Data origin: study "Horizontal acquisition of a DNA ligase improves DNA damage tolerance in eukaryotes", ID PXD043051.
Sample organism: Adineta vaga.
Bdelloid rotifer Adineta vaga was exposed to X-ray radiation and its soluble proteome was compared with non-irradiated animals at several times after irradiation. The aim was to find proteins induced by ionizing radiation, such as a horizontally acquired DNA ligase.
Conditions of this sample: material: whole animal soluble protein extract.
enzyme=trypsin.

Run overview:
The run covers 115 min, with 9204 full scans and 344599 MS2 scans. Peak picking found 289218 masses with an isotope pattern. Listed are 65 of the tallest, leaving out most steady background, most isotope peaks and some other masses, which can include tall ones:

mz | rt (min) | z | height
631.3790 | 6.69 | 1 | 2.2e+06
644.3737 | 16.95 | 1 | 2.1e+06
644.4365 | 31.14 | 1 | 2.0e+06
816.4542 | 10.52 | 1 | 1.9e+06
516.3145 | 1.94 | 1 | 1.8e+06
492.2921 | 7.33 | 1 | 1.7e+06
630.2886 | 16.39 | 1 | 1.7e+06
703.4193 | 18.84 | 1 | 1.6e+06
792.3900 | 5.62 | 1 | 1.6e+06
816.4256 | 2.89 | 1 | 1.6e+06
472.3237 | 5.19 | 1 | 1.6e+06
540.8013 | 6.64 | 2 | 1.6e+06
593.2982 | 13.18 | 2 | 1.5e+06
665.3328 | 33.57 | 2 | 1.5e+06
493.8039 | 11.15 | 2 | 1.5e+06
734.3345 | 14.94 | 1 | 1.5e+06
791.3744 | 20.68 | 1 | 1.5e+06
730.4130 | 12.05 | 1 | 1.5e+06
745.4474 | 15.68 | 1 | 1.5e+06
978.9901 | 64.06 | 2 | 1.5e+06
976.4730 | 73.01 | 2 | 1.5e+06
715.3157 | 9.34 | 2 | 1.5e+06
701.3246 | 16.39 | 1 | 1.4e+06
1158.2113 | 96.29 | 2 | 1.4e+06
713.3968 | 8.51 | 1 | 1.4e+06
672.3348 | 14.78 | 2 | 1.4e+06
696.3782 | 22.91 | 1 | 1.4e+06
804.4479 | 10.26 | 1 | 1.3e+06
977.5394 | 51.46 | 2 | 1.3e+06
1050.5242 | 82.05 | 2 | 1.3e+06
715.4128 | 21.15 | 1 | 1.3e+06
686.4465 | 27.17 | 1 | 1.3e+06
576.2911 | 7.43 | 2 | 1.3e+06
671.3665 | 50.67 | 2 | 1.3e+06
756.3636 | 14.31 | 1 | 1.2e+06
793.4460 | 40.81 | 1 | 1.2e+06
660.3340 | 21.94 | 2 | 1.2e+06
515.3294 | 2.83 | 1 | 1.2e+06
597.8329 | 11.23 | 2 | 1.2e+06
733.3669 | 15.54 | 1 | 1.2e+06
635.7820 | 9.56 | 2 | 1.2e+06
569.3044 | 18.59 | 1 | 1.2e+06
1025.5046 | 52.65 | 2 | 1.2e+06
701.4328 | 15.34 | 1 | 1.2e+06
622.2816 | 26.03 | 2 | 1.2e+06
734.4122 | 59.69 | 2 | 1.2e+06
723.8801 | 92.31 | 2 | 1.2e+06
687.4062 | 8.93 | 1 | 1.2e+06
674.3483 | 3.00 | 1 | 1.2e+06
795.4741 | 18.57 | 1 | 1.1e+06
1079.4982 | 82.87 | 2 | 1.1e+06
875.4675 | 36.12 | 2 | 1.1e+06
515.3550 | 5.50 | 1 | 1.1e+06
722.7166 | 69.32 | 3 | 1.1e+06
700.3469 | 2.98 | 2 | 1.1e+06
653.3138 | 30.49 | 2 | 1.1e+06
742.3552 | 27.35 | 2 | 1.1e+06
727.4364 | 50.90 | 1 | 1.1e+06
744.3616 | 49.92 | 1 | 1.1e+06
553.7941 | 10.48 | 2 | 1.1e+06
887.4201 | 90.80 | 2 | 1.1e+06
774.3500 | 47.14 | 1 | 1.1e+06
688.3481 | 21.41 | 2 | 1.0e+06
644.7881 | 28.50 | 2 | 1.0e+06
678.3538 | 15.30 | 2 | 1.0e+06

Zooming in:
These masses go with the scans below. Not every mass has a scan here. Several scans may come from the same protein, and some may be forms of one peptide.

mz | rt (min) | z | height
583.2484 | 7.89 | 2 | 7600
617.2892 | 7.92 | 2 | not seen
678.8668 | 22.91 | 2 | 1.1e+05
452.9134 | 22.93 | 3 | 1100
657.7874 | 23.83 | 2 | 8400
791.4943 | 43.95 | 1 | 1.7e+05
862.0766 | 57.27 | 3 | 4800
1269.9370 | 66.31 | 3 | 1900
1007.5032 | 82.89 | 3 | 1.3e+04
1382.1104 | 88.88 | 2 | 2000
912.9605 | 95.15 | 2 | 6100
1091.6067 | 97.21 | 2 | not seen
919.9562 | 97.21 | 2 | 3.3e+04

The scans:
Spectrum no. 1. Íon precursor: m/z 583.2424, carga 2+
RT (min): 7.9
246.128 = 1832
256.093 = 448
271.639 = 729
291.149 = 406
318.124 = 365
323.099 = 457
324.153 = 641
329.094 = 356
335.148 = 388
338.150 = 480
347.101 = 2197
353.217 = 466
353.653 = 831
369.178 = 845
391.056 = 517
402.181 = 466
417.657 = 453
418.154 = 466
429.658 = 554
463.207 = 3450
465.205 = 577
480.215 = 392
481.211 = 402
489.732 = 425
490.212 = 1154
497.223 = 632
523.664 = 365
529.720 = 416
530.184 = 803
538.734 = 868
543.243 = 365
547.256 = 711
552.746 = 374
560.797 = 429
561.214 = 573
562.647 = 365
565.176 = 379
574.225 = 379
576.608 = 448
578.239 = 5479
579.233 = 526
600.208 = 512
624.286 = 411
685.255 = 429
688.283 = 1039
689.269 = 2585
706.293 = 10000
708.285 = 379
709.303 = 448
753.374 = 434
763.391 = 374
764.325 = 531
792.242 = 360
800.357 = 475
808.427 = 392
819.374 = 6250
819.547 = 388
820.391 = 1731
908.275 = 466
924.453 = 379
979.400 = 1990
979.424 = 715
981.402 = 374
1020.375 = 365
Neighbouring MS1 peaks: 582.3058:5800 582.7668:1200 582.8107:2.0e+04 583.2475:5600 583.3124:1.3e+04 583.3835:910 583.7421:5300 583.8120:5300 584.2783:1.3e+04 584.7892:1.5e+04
Interpretation: GEC(+57.02)IQDQC(+57.02)R [0.99]
Source protein: WD repeat domain phosphoinositide-interacting protein 3 (EDS130_LOCUS9401, A0A813UZN7, Adineta ricciae)
Fragment matches: y2-17 at 318.12, b3-18 at 329.09, y2 at 335.15, b3 at 347.10, y5^2+ at 353.65, int C(+57.02)IQ at 402.18, y3 at 463.21, y7-18^2+ at 481.21, y7^2+ at 490.21, y4-17 at 561.21, precursor-18^2+ at 574.23, y4 at 578.24, b6-18 at 685.26, y5-18 at 688.28, y5-17 at 689.27, y5 at 706.29, y6 at 819.37, y7 at 979.40

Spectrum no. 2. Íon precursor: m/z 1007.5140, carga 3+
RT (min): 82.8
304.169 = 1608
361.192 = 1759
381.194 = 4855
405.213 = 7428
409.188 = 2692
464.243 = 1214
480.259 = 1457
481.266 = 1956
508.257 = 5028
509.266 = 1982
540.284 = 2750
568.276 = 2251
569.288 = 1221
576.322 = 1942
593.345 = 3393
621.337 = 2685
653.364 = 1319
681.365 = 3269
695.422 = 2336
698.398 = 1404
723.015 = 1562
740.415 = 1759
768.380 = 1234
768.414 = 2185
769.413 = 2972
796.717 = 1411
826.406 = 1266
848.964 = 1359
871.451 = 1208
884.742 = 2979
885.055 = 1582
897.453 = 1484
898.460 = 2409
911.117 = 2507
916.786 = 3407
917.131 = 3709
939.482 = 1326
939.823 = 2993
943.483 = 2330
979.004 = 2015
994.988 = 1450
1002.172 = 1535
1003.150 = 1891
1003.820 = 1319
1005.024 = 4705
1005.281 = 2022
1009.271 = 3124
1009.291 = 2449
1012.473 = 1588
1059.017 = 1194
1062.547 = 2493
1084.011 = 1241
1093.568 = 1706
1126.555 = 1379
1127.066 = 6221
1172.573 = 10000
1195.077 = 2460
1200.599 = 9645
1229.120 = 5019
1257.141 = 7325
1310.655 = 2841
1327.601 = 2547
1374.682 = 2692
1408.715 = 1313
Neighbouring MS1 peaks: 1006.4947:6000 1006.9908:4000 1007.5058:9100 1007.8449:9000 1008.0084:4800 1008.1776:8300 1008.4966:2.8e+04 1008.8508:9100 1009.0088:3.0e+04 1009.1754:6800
Interpretation: unassigned

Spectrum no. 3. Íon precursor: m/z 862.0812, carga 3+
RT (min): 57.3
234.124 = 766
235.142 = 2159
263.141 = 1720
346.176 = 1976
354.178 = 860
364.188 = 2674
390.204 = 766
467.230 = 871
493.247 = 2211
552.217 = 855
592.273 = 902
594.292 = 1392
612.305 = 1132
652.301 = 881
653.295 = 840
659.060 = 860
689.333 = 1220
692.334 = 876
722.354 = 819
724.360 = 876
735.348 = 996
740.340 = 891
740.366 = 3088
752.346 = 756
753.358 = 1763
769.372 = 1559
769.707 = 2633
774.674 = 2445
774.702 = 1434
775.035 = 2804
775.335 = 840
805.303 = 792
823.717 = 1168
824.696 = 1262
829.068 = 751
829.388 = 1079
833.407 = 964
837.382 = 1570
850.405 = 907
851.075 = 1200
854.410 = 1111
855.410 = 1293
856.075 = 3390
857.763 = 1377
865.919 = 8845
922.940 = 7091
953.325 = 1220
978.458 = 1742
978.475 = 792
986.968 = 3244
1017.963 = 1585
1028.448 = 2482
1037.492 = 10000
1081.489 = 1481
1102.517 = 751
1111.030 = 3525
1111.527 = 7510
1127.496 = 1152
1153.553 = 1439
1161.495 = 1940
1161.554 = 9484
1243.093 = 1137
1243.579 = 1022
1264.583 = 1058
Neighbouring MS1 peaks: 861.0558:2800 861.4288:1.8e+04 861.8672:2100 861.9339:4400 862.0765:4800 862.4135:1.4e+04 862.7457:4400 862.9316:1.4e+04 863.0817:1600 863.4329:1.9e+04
Interpretation: VYTFTQNPQQLHVFETC(+57.02)TNTR [0.99]
Source protein: WD repeat domain phosphoinositide-interacting protein 3 (EDS130_LOCUS9401, A0A813UZN7, Adineta ricciae)
Fragment matches: a2 at 235.14, b2 at 263.14, b3-18 at 346.18, int PQQ at 354.18, b3 at 364.19, y3 at 390.20, b4-18 at 493.25, b5-18 at 594.29, b5 at 612.31, y11^2+ at 689.33, b6-18 at 722.35, b6 at 740.37, y6 at 752.35, y12^2+ at 753.36, y19^3+ at 774.70, y19^3+ 13C at 775.04, b7-17 at 837.38, b7 at 854.41, precursor-18^3+ at 856.08, y14^2+ at 865.92, y15^2+ at 922.94, y16-17^2+ at 978.46, y16^2+ at 986.97, y8 at 1028.45, y17^2+ at 1037.49, y18-17^2+ at 1102.52, y18^2+ at 1111.03, y18^2+ 13C at 1111.53, y9 at 1127.50, y19^2+ at 1161.55, y20^2+ at 1243.09, y10 at 1264.58

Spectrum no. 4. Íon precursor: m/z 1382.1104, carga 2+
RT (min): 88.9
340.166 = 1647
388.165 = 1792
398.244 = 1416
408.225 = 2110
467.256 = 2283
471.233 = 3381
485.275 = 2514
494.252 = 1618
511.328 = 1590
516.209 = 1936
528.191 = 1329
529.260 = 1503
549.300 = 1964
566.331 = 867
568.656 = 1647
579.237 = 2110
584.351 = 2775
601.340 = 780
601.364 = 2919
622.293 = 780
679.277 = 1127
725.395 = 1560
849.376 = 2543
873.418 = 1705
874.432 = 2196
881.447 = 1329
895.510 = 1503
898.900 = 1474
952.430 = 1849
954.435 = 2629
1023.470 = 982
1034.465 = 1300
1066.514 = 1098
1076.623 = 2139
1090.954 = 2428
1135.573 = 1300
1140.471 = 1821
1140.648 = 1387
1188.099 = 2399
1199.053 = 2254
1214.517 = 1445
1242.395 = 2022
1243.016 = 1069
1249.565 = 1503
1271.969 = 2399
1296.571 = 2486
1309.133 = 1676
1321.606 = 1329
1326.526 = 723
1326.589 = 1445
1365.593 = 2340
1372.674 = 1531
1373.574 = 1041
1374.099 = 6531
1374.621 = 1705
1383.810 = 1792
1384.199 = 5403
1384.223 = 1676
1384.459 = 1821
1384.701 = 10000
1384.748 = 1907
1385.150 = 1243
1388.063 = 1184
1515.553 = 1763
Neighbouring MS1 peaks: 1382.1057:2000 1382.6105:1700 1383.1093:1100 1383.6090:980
Interpretation: NGLLSVC(+57.02)FNQDANC(+57.02)FAC(+57.02)GLENGFR [0.90]
Source protein: WD repeat domain phosphoinositide-interacting protein 3 (EDS130_LOCUS9401, A0A813UZN7, Adineta ricciae)
Fragment matches: b4 at 398.24, b5-18 at 467.26, b5 at 485.28, b6-18 at 566.33, b6 at 584.35, y5 at 622.29, b8-18 at 873.42, y8 at 952.43, y9 at 1023.47, y22^2+ at 1296.57, precursor-17^2+ at 1373.57

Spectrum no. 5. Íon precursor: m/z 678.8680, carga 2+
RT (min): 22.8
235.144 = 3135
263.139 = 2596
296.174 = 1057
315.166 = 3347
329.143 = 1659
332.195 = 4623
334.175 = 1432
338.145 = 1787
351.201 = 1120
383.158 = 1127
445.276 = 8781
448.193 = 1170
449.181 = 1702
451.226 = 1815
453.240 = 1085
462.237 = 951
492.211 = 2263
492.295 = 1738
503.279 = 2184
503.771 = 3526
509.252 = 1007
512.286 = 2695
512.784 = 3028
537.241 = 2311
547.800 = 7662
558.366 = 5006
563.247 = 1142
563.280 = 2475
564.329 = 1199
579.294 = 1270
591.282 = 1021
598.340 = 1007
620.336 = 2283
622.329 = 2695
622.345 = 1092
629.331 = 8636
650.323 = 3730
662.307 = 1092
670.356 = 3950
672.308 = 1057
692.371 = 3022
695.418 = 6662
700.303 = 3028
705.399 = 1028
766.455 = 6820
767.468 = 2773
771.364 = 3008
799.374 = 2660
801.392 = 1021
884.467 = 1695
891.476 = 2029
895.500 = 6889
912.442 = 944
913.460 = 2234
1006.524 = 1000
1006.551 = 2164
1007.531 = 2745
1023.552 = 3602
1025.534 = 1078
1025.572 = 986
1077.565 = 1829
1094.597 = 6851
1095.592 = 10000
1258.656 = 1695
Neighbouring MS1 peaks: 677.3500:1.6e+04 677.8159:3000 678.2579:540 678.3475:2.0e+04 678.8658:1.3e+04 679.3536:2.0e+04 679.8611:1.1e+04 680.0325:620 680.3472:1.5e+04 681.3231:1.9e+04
Interpretation: VYAQEAHIIQGK [0.99]
Source protein: RRM domain-containing protein (XAT740_LOCUS23737, A0A814WJP5, Adineta ricciae)
Fragment matches: a2 at 235.14, b2 at 263.14, y3-17 at 315.17, int AQE at 329.14, y3 at 332.20, b3 at 334.18, int EAH at 338.15, y4 at 445.28, int EAHI at 451.23, b4 at 462.24, int YAQE at 492.21, int HIIQ at 492.30, y9-18^2+ at 503.28, y9-17^2+ at 503.77, y9^2+ at 512.29, y9^2+ 13C at 512.78, y10^2+ at 547.80, y5 at 558.37, a5 at 563.28, b5 at 591.28, y11-18^2+ at 620.34, y11^2+ at 629.33, b6 at 662.31, precursor-17^2+ at 670.36, y6 at 695.42, y7 at 766.46, b7 at 799.37, a8 at 884.47, y8 at 895.50, b8 at 912.44, y9-17 at 1006.52, b9-18 at 1007.53, y9 at 1023.55, b9 at 1025.53, y10-17 at 1077.57, y10 at 1094.60

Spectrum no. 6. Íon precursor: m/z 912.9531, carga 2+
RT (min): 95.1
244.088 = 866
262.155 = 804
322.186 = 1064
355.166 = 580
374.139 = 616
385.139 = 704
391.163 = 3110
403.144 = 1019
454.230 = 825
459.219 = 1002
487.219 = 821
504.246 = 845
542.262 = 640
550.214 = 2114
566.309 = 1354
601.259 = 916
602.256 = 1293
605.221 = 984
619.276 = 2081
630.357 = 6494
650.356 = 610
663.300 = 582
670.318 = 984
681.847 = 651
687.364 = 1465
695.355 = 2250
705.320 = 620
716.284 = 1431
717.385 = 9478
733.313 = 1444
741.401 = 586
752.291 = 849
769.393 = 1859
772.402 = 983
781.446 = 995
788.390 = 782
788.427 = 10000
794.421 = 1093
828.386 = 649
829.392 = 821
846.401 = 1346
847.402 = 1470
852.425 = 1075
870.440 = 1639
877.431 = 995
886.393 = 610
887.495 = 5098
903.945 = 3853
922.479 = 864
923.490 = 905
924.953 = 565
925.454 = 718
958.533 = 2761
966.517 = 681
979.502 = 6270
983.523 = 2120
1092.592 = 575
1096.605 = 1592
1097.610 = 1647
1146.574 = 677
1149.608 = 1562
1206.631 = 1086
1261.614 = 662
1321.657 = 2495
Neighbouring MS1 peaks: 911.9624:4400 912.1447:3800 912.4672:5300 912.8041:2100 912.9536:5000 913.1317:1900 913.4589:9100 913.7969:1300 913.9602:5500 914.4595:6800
Interpretation: QDFIDGGIGQVEMLFR [0.99]
Source protein: WD repeat domain phosphoinositide-interacting protein 3 (EDS130_LOCUS9401, A0A813UZN7, Adineta ricciae)
Fragment matches: b2 at 244.09, y2 at 322.19, b3-17 at 374.14, b3 at 391.16, b4-17 at 487.22, b4 at 504.25, y4 at 566.31, b5-18 at 601.26, b5-17 at 602.26, b5 at 619.28, y5 at 695.36, a7 at 705.32, b7-17 at 716.28, b7 at 733.31, y6 at 794.42, b8-18 at 828.39, b8 at 846.40, b9-17 at 886.39, precursor-18^2+ at 903.95, y7 at 922.48, y7 13C at 923.49, y8 at 979.50, y9 at 1092.59, y10 at 1149.61, y11 at 1206.63, y12 at 1321.66
Apparently also in the isolation window: IAMPEQVTLLFETGDMAVASPATVSR, 3+, precursor 912.13. Ions: b5 at 542.26, y6 at 630.36, b6 at 670.32, y7 at 717.39, b7 at 769.39, y8 at 788.43, b8 at 870.44, y9 at 887.50, y10 at 958.53, b9 at 983.52, b10 at 1096.61, y13 at 1261.61

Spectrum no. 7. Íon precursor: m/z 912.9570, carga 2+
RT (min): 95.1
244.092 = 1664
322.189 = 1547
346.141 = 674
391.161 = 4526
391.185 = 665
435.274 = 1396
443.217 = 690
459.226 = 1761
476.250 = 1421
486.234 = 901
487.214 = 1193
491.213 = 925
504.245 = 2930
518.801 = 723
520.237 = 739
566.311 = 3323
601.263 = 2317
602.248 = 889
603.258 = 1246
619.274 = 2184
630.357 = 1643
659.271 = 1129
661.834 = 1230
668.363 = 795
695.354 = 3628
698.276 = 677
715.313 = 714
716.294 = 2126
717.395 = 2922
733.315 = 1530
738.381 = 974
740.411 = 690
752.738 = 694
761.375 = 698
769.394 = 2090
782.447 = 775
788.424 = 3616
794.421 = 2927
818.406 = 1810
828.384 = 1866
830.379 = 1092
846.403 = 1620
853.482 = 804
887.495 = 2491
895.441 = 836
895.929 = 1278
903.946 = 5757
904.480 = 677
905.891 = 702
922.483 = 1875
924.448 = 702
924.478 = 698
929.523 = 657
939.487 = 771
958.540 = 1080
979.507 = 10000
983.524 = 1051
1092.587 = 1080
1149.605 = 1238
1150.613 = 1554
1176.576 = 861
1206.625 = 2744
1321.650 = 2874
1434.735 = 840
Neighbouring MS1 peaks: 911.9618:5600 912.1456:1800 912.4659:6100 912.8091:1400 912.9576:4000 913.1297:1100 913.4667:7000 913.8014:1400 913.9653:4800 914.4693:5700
The same precursor as scan 6 and at about the same time. Shared peaks include scan 6's y5, y6, y7, y8, y9, y10, y11 and y12.
Interpretation: QDFIDGGIGQVEMLFR [0.99]
Source protein: WD repeat domain phosphoinositide-interacting protein 3 (EDS130_LOCUS9401, A0A813UZN7, Adineta ricciae)
Fragment matches: b2 at 244.09, y2 at 322.19, b3 at 391.16, y3 at 435.27, a4 at 476.25, b4-18 at 486.23, b4-17 at 487.21, int DFID at 491.21, b4 at 504.25, y4 at 566.31, b5-18 at 601.26, b5-17 at 602.25, b5 at 619.27, b6-17 at 659.27, y5 at 695.35, b7-18 at 715.31, b7-17 at 716.29, b7 at 733.32, y6 at 794.42, a8 at 818.41, b8-18 at 828.38, b8 at 846.40, precursor-18^2+ at 903.95, y7-18 at 904.48, y7 at 922.48, y8 at 979.51, y9 at 1092.59, y10 at 1149.61, y10 13C at 1150.61, y11 at 1206.63, y12 at 1321.65, y13 at 1434.74
Apparently also in the isolation window: IAMPEQVTLLFETGDMAVASPATVSR, 3+, precursor 912.13. Ions: y6 at 630.36, b7 at 769.39, y8 at 788.42, y9 at 887.50, b9 at 983.52

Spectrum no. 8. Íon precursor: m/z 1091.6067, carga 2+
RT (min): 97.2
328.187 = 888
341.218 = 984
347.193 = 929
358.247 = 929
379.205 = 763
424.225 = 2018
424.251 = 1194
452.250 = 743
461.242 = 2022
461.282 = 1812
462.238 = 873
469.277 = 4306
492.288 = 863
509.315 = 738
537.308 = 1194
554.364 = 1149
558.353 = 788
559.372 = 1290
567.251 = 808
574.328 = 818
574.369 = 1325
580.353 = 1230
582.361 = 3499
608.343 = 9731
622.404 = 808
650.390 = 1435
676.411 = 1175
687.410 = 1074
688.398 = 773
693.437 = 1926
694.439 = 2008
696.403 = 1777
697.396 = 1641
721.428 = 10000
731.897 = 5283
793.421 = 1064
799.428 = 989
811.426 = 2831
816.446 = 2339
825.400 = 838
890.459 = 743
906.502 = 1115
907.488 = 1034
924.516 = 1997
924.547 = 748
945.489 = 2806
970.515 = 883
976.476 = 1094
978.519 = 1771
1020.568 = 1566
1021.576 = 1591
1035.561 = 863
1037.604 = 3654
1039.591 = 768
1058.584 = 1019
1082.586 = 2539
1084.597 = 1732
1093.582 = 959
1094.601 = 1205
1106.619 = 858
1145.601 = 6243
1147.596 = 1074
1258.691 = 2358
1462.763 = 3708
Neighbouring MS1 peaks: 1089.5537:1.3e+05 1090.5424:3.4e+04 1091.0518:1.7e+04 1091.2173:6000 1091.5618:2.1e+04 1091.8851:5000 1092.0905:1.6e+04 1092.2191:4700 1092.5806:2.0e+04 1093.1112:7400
Interpretation: LLNQLNDLISIEELINEAK [0.99]
Source protein: Eukaryotic translation initiation factor 5 (KXQ929_LOCUS45559, A0A820HXP2, Adineta steineri)
Fragment matches: b3 at 341.22, y3 at 347.19, b4-17 at 452.25, y4 at 461.24, b4 at 469.28, a5 at 554.36, y5 at 574.33, b5 at 582.36, y6 at 687.41, b6 at 696.40, b7-18 at 793.42, y7-17 at 799.43, b7 at 811.43, y7 at 816.45, b8-18 at 906.50, b8-17 at 907.49, b8 at 924.52, y8 at 945.49, y17^2+ at 978.52, b9-17 at 1020.57, b9-17 13C at 1021.58, b9 at 1037.60, y9 at 1058.58, precursor-18^2+ at 1082.59, b10-18 at 1106.62, y10 at 1145.60, y11 at 1258.69
Apparently also in the isolation window: LFYLALPPSVYGSVSELISK, 2+, precursor 1092.11. Ions: b3 at 424.23, b4 at 537.31, b5 at 608.34, b6 at 721.43

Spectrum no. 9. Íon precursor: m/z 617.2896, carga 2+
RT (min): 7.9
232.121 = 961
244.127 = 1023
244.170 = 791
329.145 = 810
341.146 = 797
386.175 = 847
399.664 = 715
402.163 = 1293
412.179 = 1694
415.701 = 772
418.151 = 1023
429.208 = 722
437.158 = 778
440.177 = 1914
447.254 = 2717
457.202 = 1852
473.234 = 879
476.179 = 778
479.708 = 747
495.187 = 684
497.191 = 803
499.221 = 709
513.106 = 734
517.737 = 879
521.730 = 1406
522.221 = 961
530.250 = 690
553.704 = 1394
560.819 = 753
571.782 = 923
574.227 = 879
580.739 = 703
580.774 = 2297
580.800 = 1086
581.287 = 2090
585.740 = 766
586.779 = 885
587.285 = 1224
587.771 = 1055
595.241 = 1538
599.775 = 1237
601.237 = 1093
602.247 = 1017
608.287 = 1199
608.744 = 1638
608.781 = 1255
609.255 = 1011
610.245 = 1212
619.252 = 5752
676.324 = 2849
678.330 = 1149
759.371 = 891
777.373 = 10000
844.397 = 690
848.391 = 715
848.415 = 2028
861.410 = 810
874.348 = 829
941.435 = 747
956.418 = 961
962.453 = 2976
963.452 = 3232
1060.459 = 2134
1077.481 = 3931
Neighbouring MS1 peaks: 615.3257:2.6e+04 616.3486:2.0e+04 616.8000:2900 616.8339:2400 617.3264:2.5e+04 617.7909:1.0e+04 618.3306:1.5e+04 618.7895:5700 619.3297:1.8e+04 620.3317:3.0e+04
Interpretation: GVDNATNDSVNK [0.99]
Source protein: RRM domain-containing protein (XAT740_LOCUS23737, A0A814WJP5, Adineta ricciae)
Fragment matches: a3 at 244.13, int VDN at 329.15, int DNAT at 402.16, y8-18^2+ at 415.70, a5 at 429.21, b5-17 at 440.18, y4 at 447.25, b5 at 457.20, precursor-18^2+ at 608.29, precursor-17^2+ at 608.78, y6 at 676.32, y7-18 at 759.37, y7 at 777.37, y8 at 848.42, b9 at 874.35, y9 at 962.45, y9 13C at 963.45, y10-17 at 1060.46, y10 at 1077.48

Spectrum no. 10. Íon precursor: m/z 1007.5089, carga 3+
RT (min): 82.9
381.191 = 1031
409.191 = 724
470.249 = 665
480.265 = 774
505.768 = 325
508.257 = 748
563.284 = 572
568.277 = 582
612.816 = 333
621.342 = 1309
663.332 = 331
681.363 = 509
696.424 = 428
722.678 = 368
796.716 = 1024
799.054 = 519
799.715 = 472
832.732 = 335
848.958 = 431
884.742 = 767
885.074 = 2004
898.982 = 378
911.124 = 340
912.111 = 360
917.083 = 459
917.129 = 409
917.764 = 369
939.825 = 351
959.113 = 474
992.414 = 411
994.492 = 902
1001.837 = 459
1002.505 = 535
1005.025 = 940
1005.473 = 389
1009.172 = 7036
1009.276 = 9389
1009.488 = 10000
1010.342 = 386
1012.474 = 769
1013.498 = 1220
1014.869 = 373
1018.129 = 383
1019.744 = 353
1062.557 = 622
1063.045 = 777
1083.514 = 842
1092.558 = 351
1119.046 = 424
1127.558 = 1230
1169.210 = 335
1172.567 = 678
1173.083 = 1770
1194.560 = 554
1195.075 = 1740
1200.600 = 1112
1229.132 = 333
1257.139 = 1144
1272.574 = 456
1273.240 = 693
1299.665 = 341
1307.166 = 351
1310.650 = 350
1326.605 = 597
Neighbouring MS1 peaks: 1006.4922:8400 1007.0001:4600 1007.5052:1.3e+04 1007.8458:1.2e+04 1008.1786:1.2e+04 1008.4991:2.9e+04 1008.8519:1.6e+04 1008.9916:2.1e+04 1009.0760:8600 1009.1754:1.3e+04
Interpretation: none found

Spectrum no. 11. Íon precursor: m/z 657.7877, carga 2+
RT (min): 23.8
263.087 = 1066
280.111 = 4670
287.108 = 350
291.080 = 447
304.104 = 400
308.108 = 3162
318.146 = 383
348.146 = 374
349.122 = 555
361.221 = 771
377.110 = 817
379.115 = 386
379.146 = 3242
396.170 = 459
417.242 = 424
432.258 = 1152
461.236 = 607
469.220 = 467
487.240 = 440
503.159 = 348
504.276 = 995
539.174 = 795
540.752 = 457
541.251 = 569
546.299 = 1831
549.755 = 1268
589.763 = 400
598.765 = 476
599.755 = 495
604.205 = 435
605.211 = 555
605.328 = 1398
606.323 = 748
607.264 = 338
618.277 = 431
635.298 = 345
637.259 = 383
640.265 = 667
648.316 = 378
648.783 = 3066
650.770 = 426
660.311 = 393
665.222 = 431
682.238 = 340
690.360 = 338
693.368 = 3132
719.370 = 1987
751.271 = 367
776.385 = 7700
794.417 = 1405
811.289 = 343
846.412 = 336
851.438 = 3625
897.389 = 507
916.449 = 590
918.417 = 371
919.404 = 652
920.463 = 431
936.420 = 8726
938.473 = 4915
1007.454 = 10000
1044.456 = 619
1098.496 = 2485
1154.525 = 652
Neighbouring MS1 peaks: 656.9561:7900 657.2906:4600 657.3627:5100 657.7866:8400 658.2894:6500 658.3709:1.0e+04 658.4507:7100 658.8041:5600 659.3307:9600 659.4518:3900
Interpretation: C(+57.02)FAC(+57.02)GNTSEIR [0.99]
Source protein: Eukaryotic translation initiation factor 5 (KXQ929_LOCUS45559, A0A820HXP2, Adineta steineri)
Fragment matches: a2 at 280.11, b2 at 308.11, b3 at 379.15, y3 at 417.24, y4 at 504.28, b4 at 539.17, y5 at 605.33, precursor-18^2+ at 648.78, y6 at 719.37, y7 at 776.39, b7 at 811.29, y8-18 at 918.42, y8-17 at 919.40, y8 at 936.42, y9 at 1007.45, y10 at 1154.53

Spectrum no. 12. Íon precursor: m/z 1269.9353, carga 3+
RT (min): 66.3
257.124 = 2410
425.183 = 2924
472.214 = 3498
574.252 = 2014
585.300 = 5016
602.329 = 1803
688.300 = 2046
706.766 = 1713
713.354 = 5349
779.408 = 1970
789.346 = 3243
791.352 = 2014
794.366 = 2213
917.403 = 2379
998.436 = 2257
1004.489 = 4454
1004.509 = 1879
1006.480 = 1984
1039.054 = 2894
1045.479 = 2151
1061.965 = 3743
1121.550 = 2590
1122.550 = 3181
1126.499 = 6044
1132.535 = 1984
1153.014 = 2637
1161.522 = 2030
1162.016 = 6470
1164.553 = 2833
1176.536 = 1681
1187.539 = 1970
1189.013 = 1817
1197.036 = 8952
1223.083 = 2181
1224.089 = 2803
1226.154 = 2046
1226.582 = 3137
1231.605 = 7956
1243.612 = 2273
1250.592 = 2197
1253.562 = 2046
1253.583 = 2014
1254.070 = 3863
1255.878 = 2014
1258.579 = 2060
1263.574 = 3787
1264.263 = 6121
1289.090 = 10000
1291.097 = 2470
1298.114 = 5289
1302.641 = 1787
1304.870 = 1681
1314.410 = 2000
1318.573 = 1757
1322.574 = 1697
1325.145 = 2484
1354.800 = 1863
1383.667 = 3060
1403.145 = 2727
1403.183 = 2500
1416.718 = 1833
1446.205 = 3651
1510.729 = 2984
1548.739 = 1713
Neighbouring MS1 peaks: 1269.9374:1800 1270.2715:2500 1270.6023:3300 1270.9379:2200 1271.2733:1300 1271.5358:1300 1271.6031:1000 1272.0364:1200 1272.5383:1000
Interpretation: SQQQLQYQQVALAAQQQHYPFYNQQTNQQGQN [0.99]
Source protein: RRM domain-containing protein (XAT740_LOCUS23737, A0A814WJP5, Adineta ricciae)
Fragment matches: int QQ at 257.12, int FYN at 425.18, b4 at 472.21, y5 at 574.25, b5 at 585.30, y6 at 688.30, b6 at 713.35, y7 at 789.35, y8 at 917.40, b8 at 1004.49, y9 at 1045.48, y17^2+ at 1061.97, b19^2+ at 1121.55, b9 at 1132.54, y19-17^2+ at 1153.01, y19^2+ at 1161.52, y20^2+ at 1197.04, b10 at 1231.61, b21^2+ at 1243.61, y21^2+ at 1253.58, precursor-17^3+ at 1264.26, y22^2+ at 1289.09, b11 at 1302.64, y11 at 1322.57, b22^2+ at 1325.15, b24^2+ at 1446.21

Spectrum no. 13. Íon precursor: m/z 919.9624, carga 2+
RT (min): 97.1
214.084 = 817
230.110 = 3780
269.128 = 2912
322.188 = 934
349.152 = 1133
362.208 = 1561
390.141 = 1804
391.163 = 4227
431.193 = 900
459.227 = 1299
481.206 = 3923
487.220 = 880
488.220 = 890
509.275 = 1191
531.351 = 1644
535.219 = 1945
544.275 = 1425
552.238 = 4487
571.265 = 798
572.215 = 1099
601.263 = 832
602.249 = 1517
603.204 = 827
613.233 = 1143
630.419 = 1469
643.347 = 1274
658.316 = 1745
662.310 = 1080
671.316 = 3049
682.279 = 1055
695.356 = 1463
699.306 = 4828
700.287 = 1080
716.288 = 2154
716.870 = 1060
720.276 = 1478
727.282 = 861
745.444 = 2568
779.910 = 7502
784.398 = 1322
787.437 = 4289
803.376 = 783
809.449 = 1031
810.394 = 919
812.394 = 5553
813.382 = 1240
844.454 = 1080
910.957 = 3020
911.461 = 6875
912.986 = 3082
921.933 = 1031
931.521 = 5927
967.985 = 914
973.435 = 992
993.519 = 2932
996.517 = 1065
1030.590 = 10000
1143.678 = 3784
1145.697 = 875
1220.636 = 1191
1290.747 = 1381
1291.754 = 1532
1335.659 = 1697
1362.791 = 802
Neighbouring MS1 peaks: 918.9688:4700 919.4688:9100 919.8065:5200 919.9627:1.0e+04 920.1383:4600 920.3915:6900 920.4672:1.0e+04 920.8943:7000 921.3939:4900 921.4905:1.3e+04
Interpretation: no confident match

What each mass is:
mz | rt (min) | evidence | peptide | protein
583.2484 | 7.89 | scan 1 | GEC(+57.02)IQDQC(+57.02)R | WD repeat domain phosphoinositide-interacting protein 3 (A0A813UZN7)
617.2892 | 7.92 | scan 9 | GVDNATNDSVNK | RRM domain-containing protein (A0A814WJP5)
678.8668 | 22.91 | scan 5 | VYAQEAHIIQGK | RRM domain-containing protein (A0A814WJP5)
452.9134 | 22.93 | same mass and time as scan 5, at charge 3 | VYAQEAHIIQGK | RRM domain-containing protein (A0A814WJP5)
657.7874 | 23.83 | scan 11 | C(+57.02)FAC(+57.02)GNTSEIR | Eukaryotic translation initiation factor 5 (A0A820HXP2)
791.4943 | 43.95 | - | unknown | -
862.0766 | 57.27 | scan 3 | VYTFTQNPQQLHVFETC(+57.02)TNTR | WD repeat domain phosphoinositide-interacting protein 3 (A0A813UZN7)
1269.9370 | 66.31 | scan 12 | SQQQLQYQQVALAAQQQHYPFYNQQTNQQGQN | RRM domain-containing protein (A0A814WJP5)
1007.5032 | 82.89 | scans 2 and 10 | unknown | -
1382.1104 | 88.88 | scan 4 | NGLLSVC(+57.02)FNQDANC(+57.02)FAC(+57.02)GLENGFR | WD repeat domain phosphoinositide-interacting protein 3 (A0A813UZN7)
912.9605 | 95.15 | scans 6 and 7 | QDFIDGGIGQVEMLFR | WD repeat domain phosphoinositide-interacting protein 3 (A0A813UZN7)
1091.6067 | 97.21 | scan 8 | LLNQLNDLISIEELINEAK | Eukaryotic translation initiation factor 5 (A0A820HXP2)
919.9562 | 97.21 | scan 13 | unknown | -

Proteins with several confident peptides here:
- Scans 1, 3, 4, 6 and 7: 4 peptides of WD repeat domain phosphoinositide-interacting protein 3 (EDS130_LOCUS9401, A0A813UZN7, Adineta ricciae). These scans cover residues 11-34, 47-62, 122-142 and 329-337 of its 355 residues.
- Scans 5, 9 and 12: 3 peptides of RRM domain-containing protein (XAT740_LOCUS23737, A0A814WJP5, Adineta ricciae). These scans cover residues 116-127, 184-195 and 328-359 of its 501 residues.
- Scans 8 and 11: 2 peptides of Eukaryotic translation initiation factor 5 (KXQ929_LOCUS45559, A0A820HXP2, Adineta steineri). These scans cover residues 124-134 and 203-221 of its 270 residues.